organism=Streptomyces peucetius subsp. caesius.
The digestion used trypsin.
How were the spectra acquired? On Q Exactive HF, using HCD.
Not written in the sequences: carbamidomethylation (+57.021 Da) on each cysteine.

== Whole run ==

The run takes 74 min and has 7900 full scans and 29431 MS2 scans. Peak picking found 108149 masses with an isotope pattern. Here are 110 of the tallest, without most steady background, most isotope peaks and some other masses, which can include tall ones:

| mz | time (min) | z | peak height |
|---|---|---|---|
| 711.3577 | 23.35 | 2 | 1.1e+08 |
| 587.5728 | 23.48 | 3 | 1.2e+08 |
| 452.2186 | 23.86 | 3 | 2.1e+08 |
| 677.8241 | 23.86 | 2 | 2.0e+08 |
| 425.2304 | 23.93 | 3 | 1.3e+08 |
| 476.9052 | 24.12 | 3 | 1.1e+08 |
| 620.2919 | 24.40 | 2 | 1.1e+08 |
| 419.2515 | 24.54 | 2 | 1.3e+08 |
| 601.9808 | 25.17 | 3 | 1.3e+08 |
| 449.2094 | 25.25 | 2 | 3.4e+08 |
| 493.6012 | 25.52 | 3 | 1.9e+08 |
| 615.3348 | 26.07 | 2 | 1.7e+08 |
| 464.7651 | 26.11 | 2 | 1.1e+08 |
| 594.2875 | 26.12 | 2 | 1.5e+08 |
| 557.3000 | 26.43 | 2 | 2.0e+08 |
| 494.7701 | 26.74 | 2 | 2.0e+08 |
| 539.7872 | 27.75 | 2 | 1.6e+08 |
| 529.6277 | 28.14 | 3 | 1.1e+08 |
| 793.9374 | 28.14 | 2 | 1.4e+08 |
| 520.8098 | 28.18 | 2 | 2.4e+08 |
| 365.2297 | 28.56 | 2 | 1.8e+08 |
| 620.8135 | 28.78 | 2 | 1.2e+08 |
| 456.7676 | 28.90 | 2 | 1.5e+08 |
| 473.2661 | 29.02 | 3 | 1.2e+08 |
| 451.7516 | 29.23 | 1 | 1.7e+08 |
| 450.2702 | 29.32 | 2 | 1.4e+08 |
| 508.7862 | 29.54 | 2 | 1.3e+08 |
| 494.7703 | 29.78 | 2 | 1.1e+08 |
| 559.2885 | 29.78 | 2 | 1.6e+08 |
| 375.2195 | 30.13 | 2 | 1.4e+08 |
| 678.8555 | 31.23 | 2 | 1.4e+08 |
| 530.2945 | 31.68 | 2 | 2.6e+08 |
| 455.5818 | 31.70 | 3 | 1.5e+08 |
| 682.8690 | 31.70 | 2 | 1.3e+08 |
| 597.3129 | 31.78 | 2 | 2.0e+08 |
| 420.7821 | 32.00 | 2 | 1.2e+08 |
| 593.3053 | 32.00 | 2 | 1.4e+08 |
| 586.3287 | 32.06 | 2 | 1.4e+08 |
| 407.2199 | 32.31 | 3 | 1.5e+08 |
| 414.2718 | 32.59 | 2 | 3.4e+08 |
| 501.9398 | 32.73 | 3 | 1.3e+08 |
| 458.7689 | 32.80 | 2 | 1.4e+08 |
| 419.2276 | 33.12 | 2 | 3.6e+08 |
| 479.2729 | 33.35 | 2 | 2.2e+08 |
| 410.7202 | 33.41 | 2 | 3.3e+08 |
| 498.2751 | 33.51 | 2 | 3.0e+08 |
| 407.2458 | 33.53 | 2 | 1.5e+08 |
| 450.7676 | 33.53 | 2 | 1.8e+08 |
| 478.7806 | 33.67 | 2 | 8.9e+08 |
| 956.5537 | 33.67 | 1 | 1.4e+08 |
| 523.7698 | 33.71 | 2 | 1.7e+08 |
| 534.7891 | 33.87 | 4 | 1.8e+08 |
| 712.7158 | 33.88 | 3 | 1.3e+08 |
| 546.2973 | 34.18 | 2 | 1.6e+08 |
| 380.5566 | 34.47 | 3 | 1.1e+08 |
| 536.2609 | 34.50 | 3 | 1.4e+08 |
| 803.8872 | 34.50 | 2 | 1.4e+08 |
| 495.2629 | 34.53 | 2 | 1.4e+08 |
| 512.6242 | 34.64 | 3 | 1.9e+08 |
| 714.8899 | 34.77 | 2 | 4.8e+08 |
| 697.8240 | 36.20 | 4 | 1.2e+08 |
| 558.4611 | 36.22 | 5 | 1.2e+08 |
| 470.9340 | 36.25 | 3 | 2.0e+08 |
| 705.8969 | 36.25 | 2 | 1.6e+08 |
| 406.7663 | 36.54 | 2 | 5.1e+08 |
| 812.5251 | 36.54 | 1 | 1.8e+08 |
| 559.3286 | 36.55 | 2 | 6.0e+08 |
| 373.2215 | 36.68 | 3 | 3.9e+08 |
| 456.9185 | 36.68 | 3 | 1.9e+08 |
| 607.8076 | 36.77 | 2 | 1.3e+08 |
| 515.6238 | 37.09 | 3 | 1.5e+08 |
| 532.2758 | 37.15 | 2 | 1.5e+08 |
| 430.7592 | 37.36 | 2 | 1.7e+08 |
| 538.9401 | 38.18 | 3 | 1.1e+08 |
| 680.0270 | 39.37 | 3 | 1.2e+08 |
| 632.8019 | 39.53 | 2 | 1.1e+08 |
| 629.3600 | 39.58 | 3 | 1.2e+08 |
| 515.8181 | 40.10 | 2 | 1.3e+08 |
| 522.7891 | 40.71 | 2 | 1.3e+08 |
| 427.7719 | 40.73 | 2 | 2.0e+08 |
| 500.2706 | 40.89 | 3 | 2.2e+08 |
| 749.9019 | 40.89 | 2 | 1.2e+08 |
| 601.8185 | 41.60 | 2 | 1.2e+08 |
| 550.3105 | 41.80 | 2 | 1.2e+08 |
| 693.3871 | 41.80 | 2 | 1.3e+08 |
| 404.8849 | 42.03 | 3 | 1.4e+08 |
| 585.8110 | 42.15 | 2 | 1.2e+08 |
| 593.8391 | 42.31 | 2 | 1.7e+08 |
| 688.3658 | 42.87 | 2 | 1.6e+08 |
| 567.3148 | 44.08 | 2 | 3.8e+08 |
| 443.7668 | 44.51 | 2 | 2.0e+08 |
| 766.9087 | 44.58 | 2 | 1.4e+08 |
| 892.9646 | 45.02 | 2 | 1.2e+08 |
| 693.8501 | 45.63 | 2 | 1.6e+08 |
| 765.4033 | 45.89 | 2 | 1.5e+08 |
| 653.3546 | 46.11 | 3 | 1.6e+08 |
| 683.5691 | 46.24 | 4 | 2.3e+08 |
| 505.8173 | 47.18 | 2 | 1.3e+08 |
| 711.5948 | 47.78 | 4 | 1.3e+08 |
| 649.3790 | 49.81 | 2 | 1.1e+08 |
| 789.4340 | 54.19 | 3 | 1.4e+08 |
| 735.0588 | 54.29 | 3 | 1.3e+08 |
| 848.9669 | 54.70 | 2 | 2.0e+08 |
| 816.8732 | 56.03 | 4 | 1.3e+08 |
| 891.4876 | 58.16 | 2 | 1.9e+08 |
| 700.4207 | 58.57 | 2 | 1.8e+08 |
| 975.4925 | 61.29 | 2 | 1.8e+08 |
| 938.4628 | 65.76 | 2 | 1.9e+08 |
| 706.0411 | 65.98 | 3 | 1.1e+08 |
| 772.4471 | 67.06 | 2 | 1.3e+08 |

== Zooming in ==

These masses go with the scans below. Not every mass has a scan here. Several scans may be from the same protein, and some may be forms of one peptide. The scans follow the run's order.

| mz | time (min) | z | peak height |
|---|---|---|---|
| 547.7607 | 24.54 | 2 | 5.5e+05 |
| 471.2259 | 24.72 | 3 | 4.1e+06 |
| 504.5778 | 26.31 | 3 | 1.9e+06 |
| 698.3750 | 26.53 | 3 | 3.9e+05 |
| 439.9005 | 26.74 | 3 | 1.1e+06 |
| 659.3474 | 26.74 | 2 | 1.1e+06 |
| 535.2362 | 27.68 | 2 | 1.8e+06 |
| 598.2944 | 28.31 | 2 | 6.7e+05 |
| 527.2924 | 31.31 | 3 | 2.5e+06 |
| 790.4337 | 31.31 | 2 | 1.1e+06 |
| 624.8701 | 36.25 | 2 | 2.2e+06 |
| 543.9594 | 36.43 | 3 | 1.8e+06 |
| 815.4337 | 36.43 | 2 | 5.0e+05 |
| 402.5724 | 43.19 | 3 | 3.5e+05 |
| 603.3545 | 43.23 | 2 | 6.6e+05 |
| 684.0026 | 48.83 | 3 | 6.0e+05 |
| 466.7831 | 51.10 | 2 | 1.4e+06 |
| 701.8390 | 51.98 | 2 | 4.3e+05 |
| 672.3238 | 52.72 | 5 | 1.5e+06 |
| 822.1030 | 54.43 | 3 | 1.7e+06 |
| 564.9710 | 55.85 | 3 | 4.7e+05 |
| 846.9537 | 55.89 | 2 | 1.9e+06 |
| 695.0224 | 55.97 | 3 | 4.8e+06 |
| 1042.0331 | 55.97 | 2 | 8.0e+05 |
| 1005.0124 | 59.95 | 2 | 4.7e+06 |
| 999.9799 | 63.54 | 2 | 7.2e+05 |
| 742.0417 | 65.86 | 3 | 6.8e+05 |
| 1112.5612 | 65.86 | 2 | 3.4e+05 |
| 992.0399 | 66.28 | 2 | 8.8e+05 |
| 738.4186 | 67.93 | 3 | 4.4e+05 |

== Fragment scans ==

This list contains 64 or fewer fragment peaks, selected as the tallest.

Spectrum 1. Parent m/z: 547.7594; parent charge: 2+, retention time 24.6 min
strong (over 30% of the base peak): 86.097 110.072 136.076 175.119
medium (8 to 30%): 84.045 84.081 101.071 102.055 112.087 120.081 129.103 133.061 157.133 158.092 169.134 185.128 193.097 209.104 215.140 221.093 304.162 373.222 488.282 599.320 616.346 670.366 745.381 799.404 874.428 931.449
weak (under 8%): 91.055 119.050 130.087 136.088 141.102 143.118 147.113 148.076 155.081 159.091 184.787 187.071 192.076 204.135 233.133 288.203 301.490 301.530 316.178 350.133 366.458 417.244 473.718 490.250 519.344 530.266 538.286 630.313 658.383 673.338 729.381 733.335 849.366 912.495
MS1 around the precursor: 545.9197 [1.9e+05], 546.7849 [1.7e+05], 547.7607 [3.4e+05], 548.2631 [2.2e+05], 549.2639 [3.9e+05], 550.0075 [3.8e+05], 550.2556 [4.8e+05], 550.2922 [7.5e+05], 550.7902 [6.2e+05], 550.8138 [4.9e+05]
Peak identities: 175.119 [y1], 304.162 [y2], 417.244 [y3], 488.282 [y4], 616.346 [y5], 745.381 [y6], 874.428 [y7], 931.449 [y8], 221.093 [b2], 350.133 [b3], 158.092 [y1-NH3], 599.320 [y5-NH3], 193.097 [a2], 157.133 [AL-CO internal], 185.128 [AL internal], 187.071 [GE internal], 84.045 [imm(E-H2O)], 86.097 [imm(L/I)], 101.071 [imm(Q)], 102.055 [imm(E)], 112.087 [imm(R-NH3)], 136.076 [imm(Y)]
Candidate: YGEEQALER
Conf.: high
Protein: Coproporphyrinogen III oxidase (hemG, A0ABY6IGT2)

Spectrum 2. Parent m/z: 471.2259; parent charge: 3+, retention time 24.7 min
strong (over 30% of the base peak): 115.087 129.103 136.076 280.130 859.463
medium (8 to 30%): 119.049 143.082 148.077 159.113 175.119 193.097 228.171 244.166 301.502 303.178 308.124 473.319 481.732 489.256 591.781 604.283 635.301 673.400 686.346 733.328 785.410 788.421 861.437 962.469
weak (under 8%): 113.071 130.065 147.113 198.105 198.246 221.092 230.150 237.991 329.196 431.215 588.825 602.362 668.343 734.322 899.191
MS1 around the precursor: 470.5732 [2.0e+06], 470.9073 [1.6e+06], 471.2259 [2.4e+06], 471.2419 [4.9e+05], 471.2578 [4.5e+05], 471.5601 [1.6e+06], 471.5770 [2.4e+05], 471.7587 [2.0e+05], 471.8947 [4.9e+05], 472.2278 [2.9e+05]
Peak identities: nothing assigned
Candidate: no reliable match
Seems to contain ions of: YGGSSVADAEGIKR, 3+, precursor 470.57. Ions: 175.119 [y1], 221.092 [b2], 473.319 [y4], 602.362 [y5], 673.400 [y6], 788.421 [y7], 859.463 [y8]

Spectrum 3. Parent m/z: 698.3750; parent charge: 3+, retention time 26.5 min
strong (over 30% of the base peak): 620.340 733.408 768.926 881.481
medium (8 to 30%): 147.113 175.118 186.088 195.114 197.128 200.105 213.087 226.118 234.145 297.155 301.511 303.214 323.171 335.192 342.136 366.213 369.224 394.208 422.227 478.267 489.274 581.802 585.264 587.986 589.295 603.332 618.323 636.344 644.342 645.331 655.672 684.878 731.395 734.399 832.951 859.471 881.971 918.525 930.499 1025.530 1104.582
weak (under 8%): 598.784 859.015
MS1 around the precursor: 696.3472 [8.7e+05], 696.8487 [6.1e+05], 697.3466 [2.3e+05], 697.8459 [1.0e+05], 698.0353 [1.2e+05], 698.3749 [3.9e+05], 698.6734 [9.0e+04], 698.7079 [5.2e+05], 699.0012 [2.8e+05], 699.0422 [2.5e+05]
Peak identities: 175.118 [y1], 369.224 [y3], 918.525 [y8], 636.344 [y11++], 684.878 [y12++], 733.408 [y13++], 768.926 [y14++], 832.951 [y15++], 881.481 [y16++], 587.986 [y16+++], 620.340 [y17+++], 297.155 [PQA internal], 323.171 [PPQ internal], 394.208 [APPQ internal], 645.331 [PPPQQP internal]
Candidate: YAPPQAPPPQQPPAQRPPR
Conf.: high

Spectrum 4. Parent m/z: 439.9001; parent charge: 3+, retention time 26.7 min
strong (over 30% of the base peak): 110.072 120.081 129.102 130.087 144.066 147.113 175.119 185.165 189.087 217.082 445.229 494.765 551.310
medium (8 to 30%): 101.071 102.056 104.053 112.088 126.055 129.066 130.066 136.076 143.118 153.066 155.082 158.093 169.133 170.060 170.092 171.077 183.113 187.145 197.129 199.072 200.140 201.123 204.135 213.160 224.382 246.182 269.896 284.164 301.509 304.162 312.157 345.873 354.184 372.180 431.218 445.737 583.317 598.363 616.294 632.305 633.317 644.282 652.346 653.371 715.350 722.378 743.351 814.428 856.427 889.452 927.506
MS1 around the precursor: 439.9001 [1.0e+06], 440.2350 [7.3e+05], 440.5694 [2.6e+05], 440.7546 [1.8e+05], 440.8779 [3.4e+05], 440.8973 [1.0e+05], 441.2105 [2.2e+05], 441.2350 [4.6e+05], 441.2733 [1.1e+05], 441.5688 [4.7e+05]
Peak identities: 147.113 [y1], 246.182 [y2], 632.305 [y5], 889.452 [y7], 445.229 [y7++], 494.765 [y8++], 551.310 [y9++], 217.082 [b2], 129.102 [y1-H2O], 130.087 [y1-NH3], 199.072 [b2-H2O], 312.157 [b3-H2O], 189.087 [a2], 102.056 [imm(E)], 112.088 [imm(R-NH3)]
Candidate: DTLVTRPECVK
Conf.: high
Protein: LCP family protein (OGH68_29090, A0ABY6IDR6)

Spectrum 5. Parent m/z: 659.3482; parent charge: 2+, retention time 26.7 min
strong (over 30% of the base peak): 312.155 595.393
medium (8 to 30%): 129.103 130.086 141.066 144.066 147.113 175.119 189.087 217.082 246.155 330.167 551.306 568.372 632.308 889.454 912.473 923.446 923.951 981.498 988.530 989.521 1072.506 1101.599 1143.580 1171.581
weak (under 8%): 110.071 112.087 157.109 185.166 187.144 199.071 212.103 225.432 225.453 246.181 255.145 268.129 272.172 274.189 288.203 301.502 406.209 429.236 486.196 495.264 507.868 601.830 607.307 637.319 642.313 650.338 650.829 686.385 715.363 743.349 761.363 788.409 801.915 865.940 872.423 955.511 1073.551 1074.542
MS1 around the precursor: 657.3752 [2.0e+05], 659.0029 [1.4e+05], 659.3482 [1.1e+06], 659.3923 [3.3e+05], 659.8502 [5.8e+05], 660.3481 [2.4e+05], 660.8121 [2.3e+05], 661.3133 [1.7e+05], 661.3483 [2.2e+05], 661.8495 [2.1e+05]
Same neutral mass as scan 4, in a different charge state and at about the same time. Shared peaks include scan 4's b2, y1, y2, y5, y7 and y9++.
Peak identities: 147.113 [y1], 246.181 [y2], 406.209 [y3], 632.308 [y5], 788.409 [y6], 889.454 [y7], 988.530 [y8], 1101.599 [y9], 551.306 [y9++], 601.830 [y10++], 217.082 [b2], 330.167 [b3], 429.236 [b4], 686.385 [b6], 912.473 [b8], 1072.506 [b9], 1171.581 [b10], 129.103 [y1-H2O], 130.086 [y1-NH3], 872.423 [y7-NH3], 199.071 [b2-H2O], 312.155 [b3-H2O], 189.087 [a2], 1143.580 [a10], 650.338 [precursor-H2O++], 650.829 [precursor-NH3++], 112.087 [imm(R-NH3)]
Candidate: DTLVTRPECVK
Conf.: high
Protein: LCP family protein (OGH68_29090, A0ABY6IDR6)

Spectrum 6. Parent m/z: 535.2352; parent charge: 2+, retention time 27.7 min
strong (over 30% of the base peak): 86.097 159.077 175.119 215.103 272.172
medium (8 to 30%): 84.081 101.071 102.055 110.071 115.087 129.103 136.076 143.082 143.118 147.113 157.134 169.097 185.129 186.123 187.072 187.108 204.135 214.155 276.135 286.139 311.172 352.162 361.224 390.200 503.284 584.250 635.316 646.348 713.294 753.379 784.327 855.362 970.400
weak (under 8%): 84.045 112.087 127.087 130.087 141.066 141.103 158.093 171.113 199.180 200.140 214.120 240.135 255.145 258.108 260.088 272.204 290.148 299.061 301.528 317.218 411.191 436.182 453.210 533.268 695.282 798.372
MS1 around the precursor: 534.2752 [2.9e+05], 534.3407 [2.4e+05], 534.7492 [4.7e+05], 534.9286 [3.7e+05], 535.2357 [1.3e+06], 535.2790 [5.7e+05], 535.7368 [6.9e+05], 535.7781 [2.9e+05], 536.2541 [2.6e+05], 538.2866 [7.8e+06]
Peak identities: 175.119 [y1], 290.148 [y2], 453.210 [y3], 584.250 [y4], 713.294 [y5], 784.327 [y6], 855.362 [y7], 970.400 [y8], 215.103 [b2], 286.139 [b3], 158.093 [y1-NH3], 436.182 [y3-NH3], 695.282 [y5-H2O], 187.108 [a2], 258.108 [DAA internal], 84.045 [imm(E-H2O)], 102.055 [imm(E)], 112.087 [imm(R-NH3)], 136.076 [imm(Y)]
Candidate: VDAAEMYDR
Conf.: high

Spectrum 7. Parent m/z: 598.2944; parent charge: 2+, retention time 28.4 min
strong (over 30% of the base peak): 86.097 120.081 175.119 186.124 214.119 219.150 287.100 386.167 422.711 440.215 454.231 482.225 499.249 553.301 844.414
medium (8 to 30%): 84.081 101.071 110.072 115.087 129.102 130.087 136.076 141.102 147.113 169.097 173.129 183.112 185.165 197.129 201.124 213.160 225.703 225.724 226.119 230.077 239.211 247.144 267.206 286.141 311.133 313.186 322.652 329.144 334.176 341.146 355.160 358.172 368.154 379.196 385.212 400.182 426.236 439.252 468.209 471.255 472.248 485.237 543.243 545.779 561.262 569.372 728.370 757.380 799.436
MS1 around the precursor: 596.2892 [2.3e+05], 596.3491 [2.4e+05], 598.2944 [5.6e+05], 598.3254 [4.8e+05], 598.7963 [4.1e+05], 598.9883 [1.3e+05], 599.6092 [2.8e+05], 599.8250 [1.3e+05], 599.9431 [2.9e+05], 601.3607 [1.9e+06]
Peak identities: nothing assigned
Candidate: no peptide assigned

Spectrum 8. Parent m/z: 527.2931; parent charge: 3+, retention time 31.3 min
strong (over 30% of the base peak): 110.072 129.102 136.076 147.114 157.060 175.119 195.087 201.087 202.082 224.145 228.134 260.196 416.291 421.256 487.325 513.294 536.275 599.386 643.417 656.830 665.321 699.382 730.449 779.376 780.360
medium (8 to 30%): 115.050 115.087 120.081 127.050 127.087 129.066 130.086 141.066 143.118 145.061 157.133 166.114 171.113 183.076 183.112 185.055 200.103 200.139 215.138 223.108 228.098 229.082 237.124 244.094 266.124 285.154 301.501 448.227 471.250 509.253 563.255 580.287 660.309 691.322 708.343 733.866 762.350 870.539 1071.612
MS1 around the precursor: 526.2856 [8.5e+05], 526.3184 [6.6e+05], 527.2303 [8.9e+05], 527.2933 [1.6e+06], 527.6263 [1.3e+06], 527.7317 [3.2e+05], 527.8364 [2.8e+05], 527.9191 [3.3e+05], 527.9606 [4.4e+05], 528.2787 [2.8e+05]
Peak identities: 147.114 [y1], 260.196 [y2], 416.291 [y4], 487.325 [y5], 643.417 [y7], 730.449 [y8], 1071.612 [y12], 202.082 [b2], 509.253 [b5], 580.287 [b6], 708.343 [b7], 779.376 [b8], 129.102 [y1-H2O], 130.086 [y1-NH3], 185.055 [b2-NH3], 563.255 [b6-NH3], 691.322 [b7-NH3], 762.350 [b8-NH3], 228.134 [GVA internal], 266.124 [GHA internal], 110.072 [imm(H)]
Candidate: SNIGHAQAASGVAGVIK
Conf.: high

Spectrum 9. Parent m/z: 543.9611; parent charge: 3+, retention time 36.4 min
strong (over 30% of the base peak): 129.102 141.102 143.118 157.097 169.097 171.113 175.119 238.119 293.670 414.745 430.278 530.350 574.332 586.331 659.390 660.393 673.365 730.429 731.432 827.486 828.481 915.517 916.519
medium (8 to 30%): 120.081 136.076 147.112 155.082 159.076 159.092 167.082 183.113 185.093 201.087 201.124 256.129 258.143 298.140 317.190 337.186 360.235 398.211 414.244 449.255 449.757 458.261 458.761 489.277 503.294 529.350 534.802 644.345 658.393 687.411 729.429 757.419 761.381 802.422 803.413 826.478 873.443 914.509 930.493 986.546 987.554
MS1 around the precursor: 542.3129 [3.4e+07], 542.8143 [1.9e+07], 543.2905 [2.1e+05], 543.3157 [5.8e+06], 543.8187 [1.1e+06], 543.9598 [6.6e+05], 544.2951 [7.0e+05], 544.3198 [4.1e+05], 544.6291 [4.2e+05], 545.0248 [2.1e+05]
Peak identities: 175.119 [y1], 360.235 [y3], 489.277 [y4], 586.331 [y5], 293.670 [y5++], 673.365 [y6], 337.186 [y6++], 873.443 [y8], 644.345 [b5], 757.419 [b6], 729.429 [a6], 159.092 [imm(W)]
Candidate: KLWDTLAESPEGKR
Conf.: high

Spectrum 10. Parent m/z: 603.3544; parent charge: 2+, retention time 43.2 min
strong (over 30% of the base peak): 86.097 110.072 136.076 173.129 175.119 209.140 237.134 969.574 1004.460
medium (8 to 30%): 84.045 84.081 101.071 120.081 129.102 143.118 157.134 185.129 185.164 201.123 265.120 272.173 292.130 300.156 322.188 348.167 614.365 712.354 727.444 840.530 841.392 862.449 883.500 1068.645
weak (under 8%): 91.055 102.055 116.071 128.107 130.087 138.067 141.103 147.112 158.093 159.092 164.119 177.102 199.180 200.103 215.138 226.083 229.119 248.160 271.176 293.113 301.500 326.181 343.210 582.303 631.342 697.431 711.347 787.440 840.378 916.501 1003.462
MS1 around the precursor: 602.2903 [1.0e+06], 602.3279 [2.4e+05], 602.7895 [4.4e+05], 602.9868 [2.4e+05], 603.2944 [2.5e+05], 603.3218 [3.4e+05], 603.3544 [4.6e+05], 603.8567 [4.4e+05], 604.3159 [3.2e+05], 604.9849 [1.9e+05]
Peak identities: 175.119 [y1], 343.210 [y3], 614.365 [y6], 727.444 [y7], 840.530 [y8], 969.574 [y9], 1068.645 [y10], 237.134 [b2], 158.093 [y1-NH3], 326.181 [y3-NH3], 348.167 [b3-H2O], 209.140 [a2], 84.045 [imm(E-H2O)], 86.097 [imm(L/I)], 102.055 [imm(E)], 110.072 [imm(H)]
Candidate: HVELLSLAPAR
Conf.: high
Protein: Heat-inducible transcription repressor HrcA (hrcA, A0ABY6I4Z6)

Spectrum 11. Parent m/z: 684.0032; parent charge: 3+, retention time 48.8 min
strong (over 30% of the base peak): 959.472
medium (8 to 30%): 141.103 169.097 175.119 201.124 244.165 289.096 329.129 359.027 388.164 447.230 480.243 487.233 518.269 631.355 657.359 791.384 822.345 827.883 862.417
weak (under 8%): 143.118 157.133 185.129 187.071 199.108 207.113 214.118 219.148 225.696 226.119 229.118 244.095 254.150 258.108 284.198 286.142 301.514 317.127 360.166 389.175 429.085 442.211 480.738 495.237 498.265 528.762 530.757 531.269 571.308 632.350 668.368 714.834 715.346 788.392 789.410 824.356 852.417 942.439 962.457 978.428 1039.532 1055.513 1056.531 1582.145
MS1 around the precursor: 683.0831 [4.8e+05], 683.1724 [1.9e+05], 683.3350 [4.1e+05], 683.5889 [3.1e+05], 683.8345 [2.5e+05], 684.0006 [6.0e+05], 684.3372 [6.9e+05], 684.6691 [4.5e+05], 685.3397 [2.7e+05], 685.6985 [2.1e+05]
Peak identities: 175.119 [y1], 447.230 [y4], 518.269 [y5], 631.355 [y6], 791.384 [y7], 862.417 [y8], 959.472 [y9], 480.243 [y9++], 317.127 [b3], 388.164 [b4], 487.233 [b5], 822.345 [b8], 978.428 [b10], 942.439 [y9-NH3], 141.103 [PA-CO internal], 157.133 [IA-CO internal], 169.097 [PA internal], 185.129 [IA internal], 214.118 [GVG internal], 289.096 [CGA internal], 329.129 [PAC internal], 442.211 [IPAC internal]
Candidate: VCGAVYDGVGIPACIASGQR
Conf.: high
Protein: Coproporphyrinogen III oxidase (hemG, A0ABY6IGT2)

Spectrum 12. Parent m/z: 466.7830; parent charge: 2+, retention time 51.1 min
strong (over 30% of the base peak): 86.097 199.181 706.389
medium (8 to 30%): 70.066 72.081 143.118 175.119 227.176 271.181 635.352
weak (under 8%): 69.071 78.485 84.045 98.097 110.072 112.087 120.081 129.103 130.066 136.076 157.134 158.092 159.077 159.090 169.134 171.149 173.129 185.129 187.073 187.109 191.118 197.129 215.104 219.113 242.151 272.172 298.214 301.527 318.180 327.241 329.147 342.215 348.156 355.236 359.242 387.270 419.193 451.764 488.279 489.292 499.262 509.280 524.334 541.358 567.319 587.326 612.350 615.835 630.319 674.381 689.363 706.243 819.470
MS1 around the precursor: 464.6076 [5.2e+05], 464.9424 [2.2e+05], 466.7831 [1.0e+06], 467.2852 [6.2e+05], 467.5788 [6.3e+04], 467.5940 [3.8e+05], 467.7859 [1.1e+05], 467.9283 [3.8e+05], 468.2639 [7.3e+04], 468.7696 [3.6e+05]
Peak identities: 175.119 [y1], 359.242 [y3], 488.279 [y4], 635.352 [y5], 318.180 [y5++], 706.389 [y6], 819.470 [y7], 227.176 [b2], 298.214 [b3], 158.092 [y1-NH3], 342.215 [y3-NH3], 689.363 [y6-NH3], 199.181 [a2], 157.134 [LA-CO internal], 185.129 [LA internal], 191.118 [AF-CO internal], 219.113 [AF internal], 348.156 [AFE internal], 419.193 [AFEA internal], 84.045 [imm(E-H2O)], 86.097 [imm(L/I)], 112.087 [imm(R-NH3)], 120.081 [imm(F)]
Candidate: ILAFEALR
Conf.: high
Protein: rRNA cytosine-C5-methyltransferase (OGH68_06000, A0ABY6I255)

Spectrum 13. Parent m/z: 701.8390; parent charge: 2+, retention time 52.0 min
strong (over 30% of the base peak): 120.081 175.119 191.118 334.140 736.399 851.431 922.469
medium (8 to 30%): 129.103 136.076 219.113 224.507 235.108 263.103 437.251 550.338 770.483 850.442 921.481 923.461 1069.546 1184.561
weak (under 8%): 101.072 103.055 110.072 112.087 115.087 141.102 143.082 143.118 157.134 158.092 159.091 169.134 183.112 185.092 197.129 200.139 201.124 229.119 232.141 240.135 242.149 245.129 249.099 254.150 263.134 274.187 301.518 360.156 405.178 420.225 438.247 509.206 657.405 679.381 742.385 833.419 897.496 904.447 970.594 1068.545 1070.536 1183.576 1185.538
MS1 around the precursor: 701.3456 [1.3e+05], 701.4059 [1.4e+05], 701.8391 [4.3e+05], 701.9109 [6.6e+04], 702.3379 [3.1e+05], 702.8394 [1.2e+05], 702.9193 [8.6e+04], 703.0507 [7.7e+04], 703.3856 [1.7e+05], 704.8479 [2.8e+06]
Peak identities: nothing assigned
Candidate: unassigned

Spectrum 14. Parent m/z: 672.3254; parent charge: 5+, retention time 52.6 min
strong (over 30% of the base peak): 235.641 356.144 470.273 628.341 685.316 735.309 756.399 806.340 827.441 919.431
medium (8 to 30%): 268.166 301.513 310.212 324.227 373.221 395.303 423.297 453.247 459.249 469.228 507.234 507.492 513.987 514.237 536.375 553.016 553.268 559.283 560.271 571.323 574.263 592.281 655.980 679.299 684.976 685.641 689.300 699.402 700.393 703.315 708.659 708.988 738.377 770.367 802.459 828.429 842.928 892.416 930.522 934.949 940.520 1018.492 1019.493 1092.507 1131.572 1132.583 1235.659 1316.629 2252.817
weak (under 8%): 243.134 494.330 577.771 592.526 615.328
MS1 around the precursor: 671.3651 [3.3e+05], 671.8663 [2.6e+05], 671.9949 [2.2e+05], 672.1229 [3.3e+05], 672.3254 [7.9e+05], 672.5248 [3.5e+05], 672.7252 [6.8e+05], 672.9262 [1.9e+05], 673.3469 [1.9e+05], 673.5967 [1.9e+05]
Peak identities: nothing assigned
Candidate: no confident match

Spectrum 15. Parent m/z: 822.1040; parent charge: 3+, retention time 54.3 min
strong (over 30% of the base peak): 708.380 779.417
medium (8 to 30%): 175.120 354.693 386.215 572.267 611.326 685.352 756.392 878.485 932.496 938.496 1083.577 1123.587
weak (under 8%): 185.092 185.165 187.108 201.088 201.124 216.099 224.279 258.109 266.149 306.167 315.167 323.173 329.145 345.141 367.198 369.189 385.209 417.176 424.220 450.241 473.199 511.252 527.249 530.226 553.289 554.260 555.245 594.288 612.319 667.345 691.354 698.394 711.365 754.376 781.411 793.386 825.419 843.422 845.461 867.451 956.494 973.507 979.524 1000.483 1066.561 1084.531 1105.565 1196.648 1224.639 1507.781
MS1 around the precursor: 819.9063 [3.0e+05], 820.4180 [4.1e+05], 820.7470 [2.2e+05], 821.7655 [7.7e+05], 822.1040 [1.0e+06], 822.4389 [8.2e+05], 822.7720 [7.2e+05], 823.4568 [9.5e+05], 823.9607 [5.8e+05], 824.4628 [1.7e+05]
Peak identities: 175.120 [y1], 386.215 [y3], 611.326 [y5], 306.167 [y5++], 708.380 [y6], 354.693 [y6++], 779.417 [y7], 878.485 [y8], 979.524 [y9], 1066.561 [y10], 1123.587 [y11], 1224.639 [y12], 1507.781 [y15], 216.099 [b3], 345.141 [b4], 473.199 [b5], 572.267 [b6], 685.352 [b7], 756.392 [b8], 843.422 [b9], 369.189 [y3-NH3], 691.354 [y6-NH3], 1105.565 [y11-H2O], 553.289 [y11-H2O++], 554.260 [b6-H2O], 555.245 [b6-NH3], 667.345 [b7-H2O], 825.419 [b9-H2O], 938.496 [b10-H2O], 185.092 [PS internal], 187.108 [SV internal], 201.088 [AE internal], 201.124 [SL internal], 258.109 [EQ internal], 266.149 [APP internal], 323.173 [PPQ internal], 329.145 [AEQ internal], 385.209 [SLPS internal]
Candidate: SGAEQVLASLPSVTGSTVAPPQPNR isolated at M+1
Conf.: fairly high

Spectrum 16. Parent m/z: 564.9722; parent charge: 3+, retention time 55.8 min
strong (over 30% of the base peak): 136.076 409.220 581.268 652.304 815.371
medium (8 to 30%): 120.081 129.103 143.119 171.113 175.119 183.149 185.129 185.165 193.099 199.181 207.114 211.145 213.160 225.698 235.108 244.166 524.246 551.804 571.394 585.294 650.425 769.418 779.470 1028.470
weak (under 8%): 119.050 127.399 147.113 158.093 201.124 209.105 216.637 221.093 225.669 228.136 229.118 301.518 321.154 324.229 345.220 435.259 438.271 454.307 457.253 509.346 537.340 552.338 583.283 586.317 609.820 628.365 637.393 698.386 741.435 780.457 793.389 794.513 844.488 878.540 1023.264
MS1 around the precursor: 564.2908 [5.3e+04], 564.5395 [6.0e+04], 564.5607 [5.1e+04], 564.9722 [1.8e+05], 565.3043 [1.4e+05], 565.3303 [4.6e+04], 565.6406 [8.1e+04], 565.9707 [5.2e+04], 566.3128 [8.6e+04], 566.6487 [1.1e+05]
Peak identities: 175.119 [y1], 409.220 [y3], 524.246 [y4], 581.268 [y5], 652.304 [y6], 815.371 [y7], 1028.470 [y10], 213.160 [b2], 552.338 [b5], 779.470 [b8], 878.540 [b9], 158.093 [y1-NH3], 321.154 [y2-NH3], 185.165 [a2], 143.119 [LG-CO internal], 171.113 [LG internal], 183.149 [PL-CO internal], 201.124 [VE-CO internal], 207.114 [YA-CO internal], 211.145 [PL internal], 228.136 [LGG internal], 229.118 [VE internal], 235.108 [YA internal], 324.229 [PLL internal], 438.271 [PLLGG internal], 537.340 [PLLGGV internal], 136.076 [imm(Y)]
Candidate: LVEPLLGGVYAGDAYR
Conf.: high
Protein: Coproporphyrinogen III oxidase (hemG, A0ABY6IGT2)

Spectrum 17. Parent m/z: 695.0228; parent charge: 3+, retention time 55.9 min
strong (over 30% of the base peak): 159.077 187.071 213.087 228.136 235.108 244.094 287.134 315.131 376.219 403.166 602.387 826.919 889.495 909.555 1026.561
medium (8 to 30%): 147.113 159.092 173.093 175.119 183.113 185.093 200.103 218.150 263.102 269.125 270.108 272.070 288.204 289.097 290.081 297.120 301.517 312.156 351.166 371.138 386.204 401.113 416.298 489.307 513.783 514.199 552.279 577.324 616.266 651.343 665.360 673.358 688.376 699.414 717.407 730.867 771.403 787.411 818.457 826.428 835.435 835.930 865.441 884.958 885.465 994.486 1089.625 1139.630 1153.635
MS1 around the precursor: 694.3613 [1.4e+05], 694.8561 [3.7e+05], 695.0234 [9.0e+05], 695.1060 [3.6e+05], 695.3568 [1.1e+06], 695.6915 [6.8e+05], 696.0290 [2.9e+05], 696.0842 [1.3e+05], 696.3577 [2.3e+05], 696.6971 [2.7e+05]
Peak identities: 147.113 [y1], 218.150 [y2], 376.219 [y4], 489.307 [y5], 602.387 [y6], 717.407 [y7], 818.457 [y8], 889.495 [y9], 1026.561 [y10], 513.783 [y10++], 1139.630 [y11], 771.403 [y14++], 835.435 [y15++], 884.958 [y16++], 187.071 [b2], 244.094 [b3], 315.131 [b4], 699.414 [y7-H2O], 826.428 [y15-H2O++], 826.919 [y15-NH3++], 297.120 [b4-H2O], 159.077 [a2], 287.134 [a4], 173.093 [AT internal], 228.136 [VQ internal], 272.070 [CE-H2O internal], 289.097 [QC internal], 290.081 [CE internal], 403.166 [CEL internal], 835.930 [y15++ M+1], 885.465 [y16++ M+1]
Candidate: GEGAVQCELIHATDLLGTAK
Conf.: high

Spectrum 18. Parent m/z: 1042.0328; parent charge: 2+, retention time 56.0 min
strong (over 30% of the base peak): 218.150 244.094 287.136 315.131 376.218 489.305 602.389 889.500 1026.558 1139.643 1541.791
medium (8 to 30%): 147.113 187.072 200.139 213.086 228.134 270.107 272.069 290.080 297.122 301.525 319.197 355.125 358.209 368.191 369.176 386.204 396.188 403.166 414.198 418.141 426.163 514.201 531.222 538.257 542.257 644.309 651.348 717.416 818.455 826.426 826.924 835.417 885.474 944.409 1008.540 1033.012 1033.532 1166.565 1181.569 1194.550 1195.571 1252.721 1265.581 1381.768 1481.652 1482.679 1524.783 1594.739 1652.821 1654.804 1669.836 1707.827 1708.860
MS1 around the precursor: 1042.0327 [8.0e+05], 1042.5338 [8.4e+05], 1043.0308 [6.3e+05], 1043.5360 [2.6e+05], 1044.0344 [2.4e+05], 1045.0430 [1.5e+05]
Same neutral mass as scan 17, at another charge and at about the same time. The peaks in common include scan 17's y5, y6, y7, y8, y9, y10, y11 and y15++.
Peak identities: 147.113 [y1], 218.150 [y2], 319.197 [y3], 376.218 [y4], 489.305 [y5], 602.389 [y6], 717.416 [y7], 818.455 [y8], 889.500 [y9], 1026.558 [y10], 1139.643 [y11], 1252.721 [y12], 1381.768 [y13], 1541.791 [y14], 1669.836 [y15], 835.417 [y15++], 187.072 [b2], 244.094 [b3], 315.131 [b4], 414.198 [b5], 542.257 [b6], 944.409 [b9], 1194.550 [b11], 1265.581 [b12], 1481.652 [b14], 1594.739 [b15], 1707.827 [b16], 200.139 [y2-H2O], 358.209 [y4-H2O], 1008.540 [y10-H2O], 1524.783 [y14-NH3], 1652.821 [y15-NH3], 826.426 [y15-H2O++], 826.924 [y15-NH3++], 297.122 [b4-H2O], 396.188 [b5-H2O], 287.136 [a4], 386.204 [a5], 1166.565 [a11], 1033.012 [precursor-H2O++], 1033.532 [precursor-NH3++], 228.134 [VQ internal], 272.069 [CE-H2O internal], 290.080 [CE internal], 403.166 [CEL internal], 418.141 [QCE internal], 531.222 [QCEL internal]
Candidate: GEGAVQCELIHATDLLGTAK
Conf.: high

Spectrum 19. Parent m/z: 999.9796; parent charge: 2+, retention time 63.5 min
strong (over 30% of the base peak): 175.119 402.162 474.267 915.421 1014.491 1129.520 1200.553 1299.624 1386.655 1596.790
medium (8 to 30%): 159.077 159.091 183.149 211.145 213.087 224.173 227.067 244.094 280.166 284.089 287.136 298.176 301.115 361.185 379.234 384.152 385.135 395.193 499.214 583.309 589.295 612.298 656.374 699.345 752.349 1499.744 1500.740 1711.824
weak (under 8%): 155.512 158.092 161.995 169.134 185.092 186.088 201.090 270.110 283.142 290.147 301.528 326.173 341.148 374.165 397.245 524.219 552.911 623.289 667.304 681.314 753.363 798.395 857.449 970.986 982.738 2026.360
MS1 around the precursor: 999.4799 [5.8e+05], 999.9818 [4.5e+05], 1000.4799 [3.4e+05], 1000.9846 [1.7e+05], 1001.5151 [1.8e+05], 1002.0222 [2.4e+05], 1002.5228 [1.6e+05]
Peak identities: 175.119 [y1], 290.147 [y2], 361.185 [y3], 474.267 [y4], 589.295 [y5], 752.349 [y6], 915.421 [y7], 1014.491 [y8], 1129.520 [y9], 1200.553 [y10], 1299.624 [y11], 1386.655 [y12], 1499.744 [y13], 1596.790 [y14], 1711.824 [y15], 159.077 [b2], 287.136 [b3], 402.162 [b4], 499.214 [b5], 612.298 [b6], 798.395 [b8], 158.092 [y1-NH3], 270.110 [b3-NH3], 384.152 [b4-H2O], 385.135 [b4-NH3], 681.314 [b7-H2O], 374.165 [a4], 183.149 [PL-CO internal], 185.092 [DP-CO internal], 186.088 [GQ internal], 211.145 [PL internal], 213.087 [DP internal], 244.094 [QD internal], 280.166 [PLS-H2O internal], 298.176 [PLS internal], 301.115 [GQD internal], 326.173 [DPL internal], 341.148 [QDP internal], 397.245 [PLSV internal], 583.309 [PLSVAD internal], 1500.740 [y13 M+1]
Candidate: TGQDPLSVADVYYDLADR isolated at M+1
Conf.: high

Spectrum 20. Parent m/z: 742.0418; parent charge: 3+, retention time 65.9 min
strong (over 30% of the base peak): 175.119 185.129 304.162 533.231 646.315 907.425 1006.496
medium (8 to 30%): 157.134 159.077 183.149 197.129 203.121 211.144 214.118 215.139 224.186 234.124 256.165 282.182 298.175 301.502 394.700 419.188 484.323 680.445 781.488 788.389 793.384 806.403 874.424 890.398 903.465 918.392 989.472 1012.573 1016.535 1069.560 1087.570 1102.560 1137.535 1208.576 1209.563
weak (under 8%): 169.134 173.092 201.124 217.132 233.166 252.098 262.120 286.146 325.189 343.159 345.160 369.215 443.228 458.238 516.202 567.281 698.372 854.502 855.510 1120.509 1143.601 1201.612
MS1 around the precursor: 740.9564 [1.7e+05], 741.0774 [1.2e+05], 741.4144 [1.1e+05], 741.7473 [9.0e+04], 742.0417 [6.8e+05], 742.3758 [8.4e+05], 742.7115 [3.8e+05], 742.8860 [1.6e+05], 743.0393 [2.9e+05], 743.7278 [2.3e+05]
Peak identities: 175.119 [y1], 304.162 [y2], 419.188 [y3], 533.231 [y4], 646.315 [y5], 793.384 [y6], 907.425 [y7], 1006.496 [y8], 1137.535 [y9], 1208.576 [y10], 185.129 [b2], 256.165 [b3], 806.403 [b8], 903.465 [b9], 1016.535 [b10], 1087.570 [b11], 516.202 [y4-NH3], 890.398 [y7-NH3], 989.472 [y8-NH3], 1120.509 [y9-NH3], 325.189 [b4-H2O], 788.389 [b8-H2O], 1069.560 [b11-H2O], 157.134 [a2], 159.077 [AS internal], 183.149 [PL-CO internal], 211.144 [PL internal], 214.118 [VN internal], 234.124 [NF-CO internal], 262.120 [NF internal], 282.182 [PLA internal], 298.175 [SPL internal], 343.159 [IND internal], 345.160 [MVN internal], 369.215 [SPLA internal]
Candidate: LAASFTQSPLAMVNFINDER
Conf.: high
Protein: GAF domain-containing protein (OGH68_34510, A0ABY6IH57)

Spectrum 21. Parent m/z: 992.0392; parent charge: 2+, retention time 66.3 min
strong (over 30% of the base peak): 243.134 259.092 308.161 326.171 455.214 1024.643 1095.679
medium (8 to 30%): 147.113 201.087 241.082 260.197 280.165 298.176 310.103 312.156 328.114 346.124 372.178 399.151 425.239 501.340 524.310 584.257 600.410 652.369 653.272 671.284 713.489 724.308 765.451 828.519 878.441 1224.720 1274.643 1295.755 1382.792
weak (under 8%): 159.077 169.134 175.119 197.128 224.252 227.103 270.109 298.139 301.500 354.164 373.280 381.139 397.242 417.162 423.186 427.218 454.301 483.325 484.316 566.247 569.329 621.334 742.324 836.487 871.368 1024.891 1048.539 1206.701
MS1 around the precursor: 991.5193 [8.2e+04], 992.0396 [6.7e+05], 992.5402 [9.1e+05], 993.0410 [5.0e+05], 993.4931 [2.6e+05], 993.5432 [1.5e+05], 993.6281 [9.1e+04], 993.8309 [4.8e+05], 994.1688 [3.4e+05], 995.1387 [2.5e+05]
Peak identities: 147.113 [y1], 260.197 [y2], 373.280 [y3], 501.340 [y4], 600.410 [y5], 713.489 [y6], 828.519 [y7], 1024.643 [y9], 1095.679 [y10], 1224.720 [y11], 1295.755 [y12], 1382.792 [y13], 484.316 [y4-NH3], 1206.701 [y11-H2O], 326.171 [b3-NH3], 455.214 [b4-NH3], 584.257 [b5-NH3], 671.284 [b6-NH3], 742.324 [b7-NH3], 871.368 [b8-NH3], 159.077 [SA internal], 169.134 [PV-CO internal], 197.128 [PV internal], 201.087 [AE internal], 241.082 [EE-H2O internal], 243.134 [IE internal], 259.092 [EE internal], 298.139 [EAP internal], 312.156 [PVD internal], 328.114 [EES-H2O internal], 346.124 [EES internal], 354.164 [IEE-H2O internal], 372.178 [IEE internal], 417.162 [EESA internal], 425.239 [PVDI internal], 454.301 [IVQI internal], 524.310 [PVDIV internal], 652.369 [PVDIVQ internal]
Candidate: QTIEESAEAPVDIVQILK
Conf.: high

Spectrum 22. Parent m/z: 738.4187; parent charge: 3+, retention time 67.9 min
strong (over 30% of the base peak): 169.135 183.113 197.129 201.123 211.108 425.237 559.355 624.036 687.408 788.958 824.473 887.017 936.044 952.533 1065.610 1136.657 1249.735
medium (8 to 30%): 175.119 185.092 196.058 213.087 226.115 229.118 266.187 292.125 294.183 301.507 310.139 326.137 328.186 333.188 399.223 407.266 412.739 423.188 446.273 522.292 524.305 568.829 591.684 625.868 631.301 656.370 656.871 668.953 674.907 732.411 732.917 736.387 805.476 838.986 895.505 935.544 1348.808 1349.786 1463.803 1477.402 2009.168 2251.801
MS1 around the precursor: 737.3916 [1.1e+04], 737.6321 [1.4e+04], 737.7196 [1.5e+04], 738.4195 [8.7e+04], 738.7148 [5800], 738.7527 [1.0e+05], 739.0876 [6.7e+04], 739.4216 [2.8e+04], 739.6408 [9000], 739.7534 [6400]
Peak identities: 175.119 [y1], 333.188 [y3], 446.273 [y4], 559.355 [y5], 687.408 [y6], 824.473 [y7], 412.739 [y7++], 895.505 [y8], 952.533 [y9], 1065.610 [y10], 1136.657 [y11], 568.829 [y11++], 1249.735 [y12], 1348.808 [y13], 674.907 [y13++], 732.411 [y14++], 788.958 [y15++], 887.017 [y17++], 935.544 [y18++], 624.036 [y18+++], 229.118 [b2], 524.305 [y10-H2O++], 211.108 [b2-H2O], 326.137 [b3-H2O], 423.188 [b4-H2O], 201.123 [a2], 169.135 [PV-CO internal], 185.092 [DP-CO internal], 197.129 [PV internal], 213.087 [DP internal], 294.183 [PPV internal], 310.139 [DPP internal], 328.186 [VLD internal], 399.223 [DVLA internal], 407.266 [PPVL internal], 425.237 [PVLD internal], 522.292 [PPVLD internal], 732.917 [y14++ M+1], 936.044 [y18++ M+1]
Candidate: EVDPPVLDVLALGAHQLLGTR
Conf.: high
Protein: rRNA cytosine-C5-methyltransferase (OGH68_06000, A0ABY6I255)

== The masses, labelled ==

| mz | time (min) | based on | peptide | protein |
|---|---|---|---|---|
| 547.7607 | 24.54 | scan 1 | YGEEQALER | hemG |
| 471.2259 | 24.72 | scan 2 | unassigned | - |
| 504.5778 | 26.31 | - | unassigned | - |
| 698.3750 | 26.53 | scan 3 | YAPPQAPPPQQPPAQRPPR | - |
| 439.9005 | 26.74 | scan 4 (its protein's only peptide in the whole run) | DTLVTRPECVK | LCP family protein (A0ABY6IDR6) (rests on one peptide) |
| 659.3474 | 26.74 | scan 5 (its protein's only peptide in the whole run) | DTLVTRPECVK | LCP family protein (A0ABY6IDR6) (rests on one peptide) |
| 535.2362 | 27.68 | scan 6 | VDAAEMYDR | - |
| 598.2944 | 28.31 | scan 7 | unassigned | - |
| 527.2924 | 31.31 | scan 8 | SNIGHAQAASGVAGVIK | - |
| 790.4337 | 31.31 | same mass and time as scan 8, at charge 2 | SNIGHAQAASGVAGVIK | - |
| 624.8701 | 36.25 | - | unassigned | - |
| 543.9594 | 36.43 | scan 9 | KLWDTLAESPEGKR | - |
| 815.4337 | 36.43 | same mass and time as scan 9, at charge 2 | KLWDTLAESPEGKR | - |
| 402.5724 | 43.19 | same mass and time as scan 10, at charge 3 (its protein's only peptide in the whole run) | HVELLSLAPAR | hrcA (rests on one peptide) |
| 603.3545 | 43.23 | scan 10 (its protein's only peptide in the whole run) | HVELLSLAPAR | hrcA (rests on one peptide) |
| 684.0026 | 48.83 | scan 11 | VCGAVYDGVGIPACIASGQR | hemG |
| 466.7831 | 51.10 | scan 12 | ILAFEALR | rRNA cytosine-C5-methyltransferase (A0ABY6I255) |
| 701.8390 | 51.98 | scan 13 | unassigned | - |
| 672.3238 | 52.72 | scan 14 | unassigned | - |
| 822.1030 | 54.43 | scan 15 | SGAEQVLASLPSVTGSTVAPPQPNR isolated at M+1 | - |
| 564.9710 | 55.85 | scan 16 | LVEPLLGGVYAGDAYR | hemG |
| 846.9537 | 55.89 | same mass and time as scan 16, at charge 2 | LVEPLLGGVYAGDAYR | hemG |
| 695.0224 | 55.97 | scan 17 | GEGAVQCELIHATDLLGTAK | - |
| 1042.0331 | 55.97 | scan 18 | GEGAVQCELIHATDLLGTAK | - |
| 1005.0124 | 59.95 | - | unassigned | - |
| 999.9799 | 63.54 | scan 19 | TGQDPLSVADVYYDLADR isolated at M+1 | - |
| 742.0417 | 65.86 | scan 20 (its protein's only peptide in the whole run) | LAASFTQSPLAMVNFINDER | GAF domain-containing protein (A0ABY6IH57) (rests on one peptide) |
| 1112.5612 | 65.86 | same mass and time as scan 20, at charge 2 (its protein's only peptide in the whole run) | LAASFTQSPLAMVNFINDER | GAF domain-containing protein (A0ABY6IH57) (rests on one peptide) |
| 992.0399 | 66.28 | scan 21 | QTIEESAEAPVDIVQILK | - |
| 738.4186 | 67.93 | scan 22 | EVDPPVLDVLALGAHQLLGTR | rRNA cytosine-C5-methyltransferase (A0ABY6I255) |

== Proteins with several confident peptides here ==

- Scans 1, 11 and 16: 3 peptides of Coproporphyrinogen III oxidase (hemG, A0ABY6IGT2). These scans cover residues 162-177, 367-375 and 436-455 of its 476 residues.
- Scans 12 and 22: 2 peptides of rRNA cytosine-C5-methyltransferase (OGH68_06000, A0ABY6I255). These scans cover residues 23-30 and 92-112 of its 477 residues.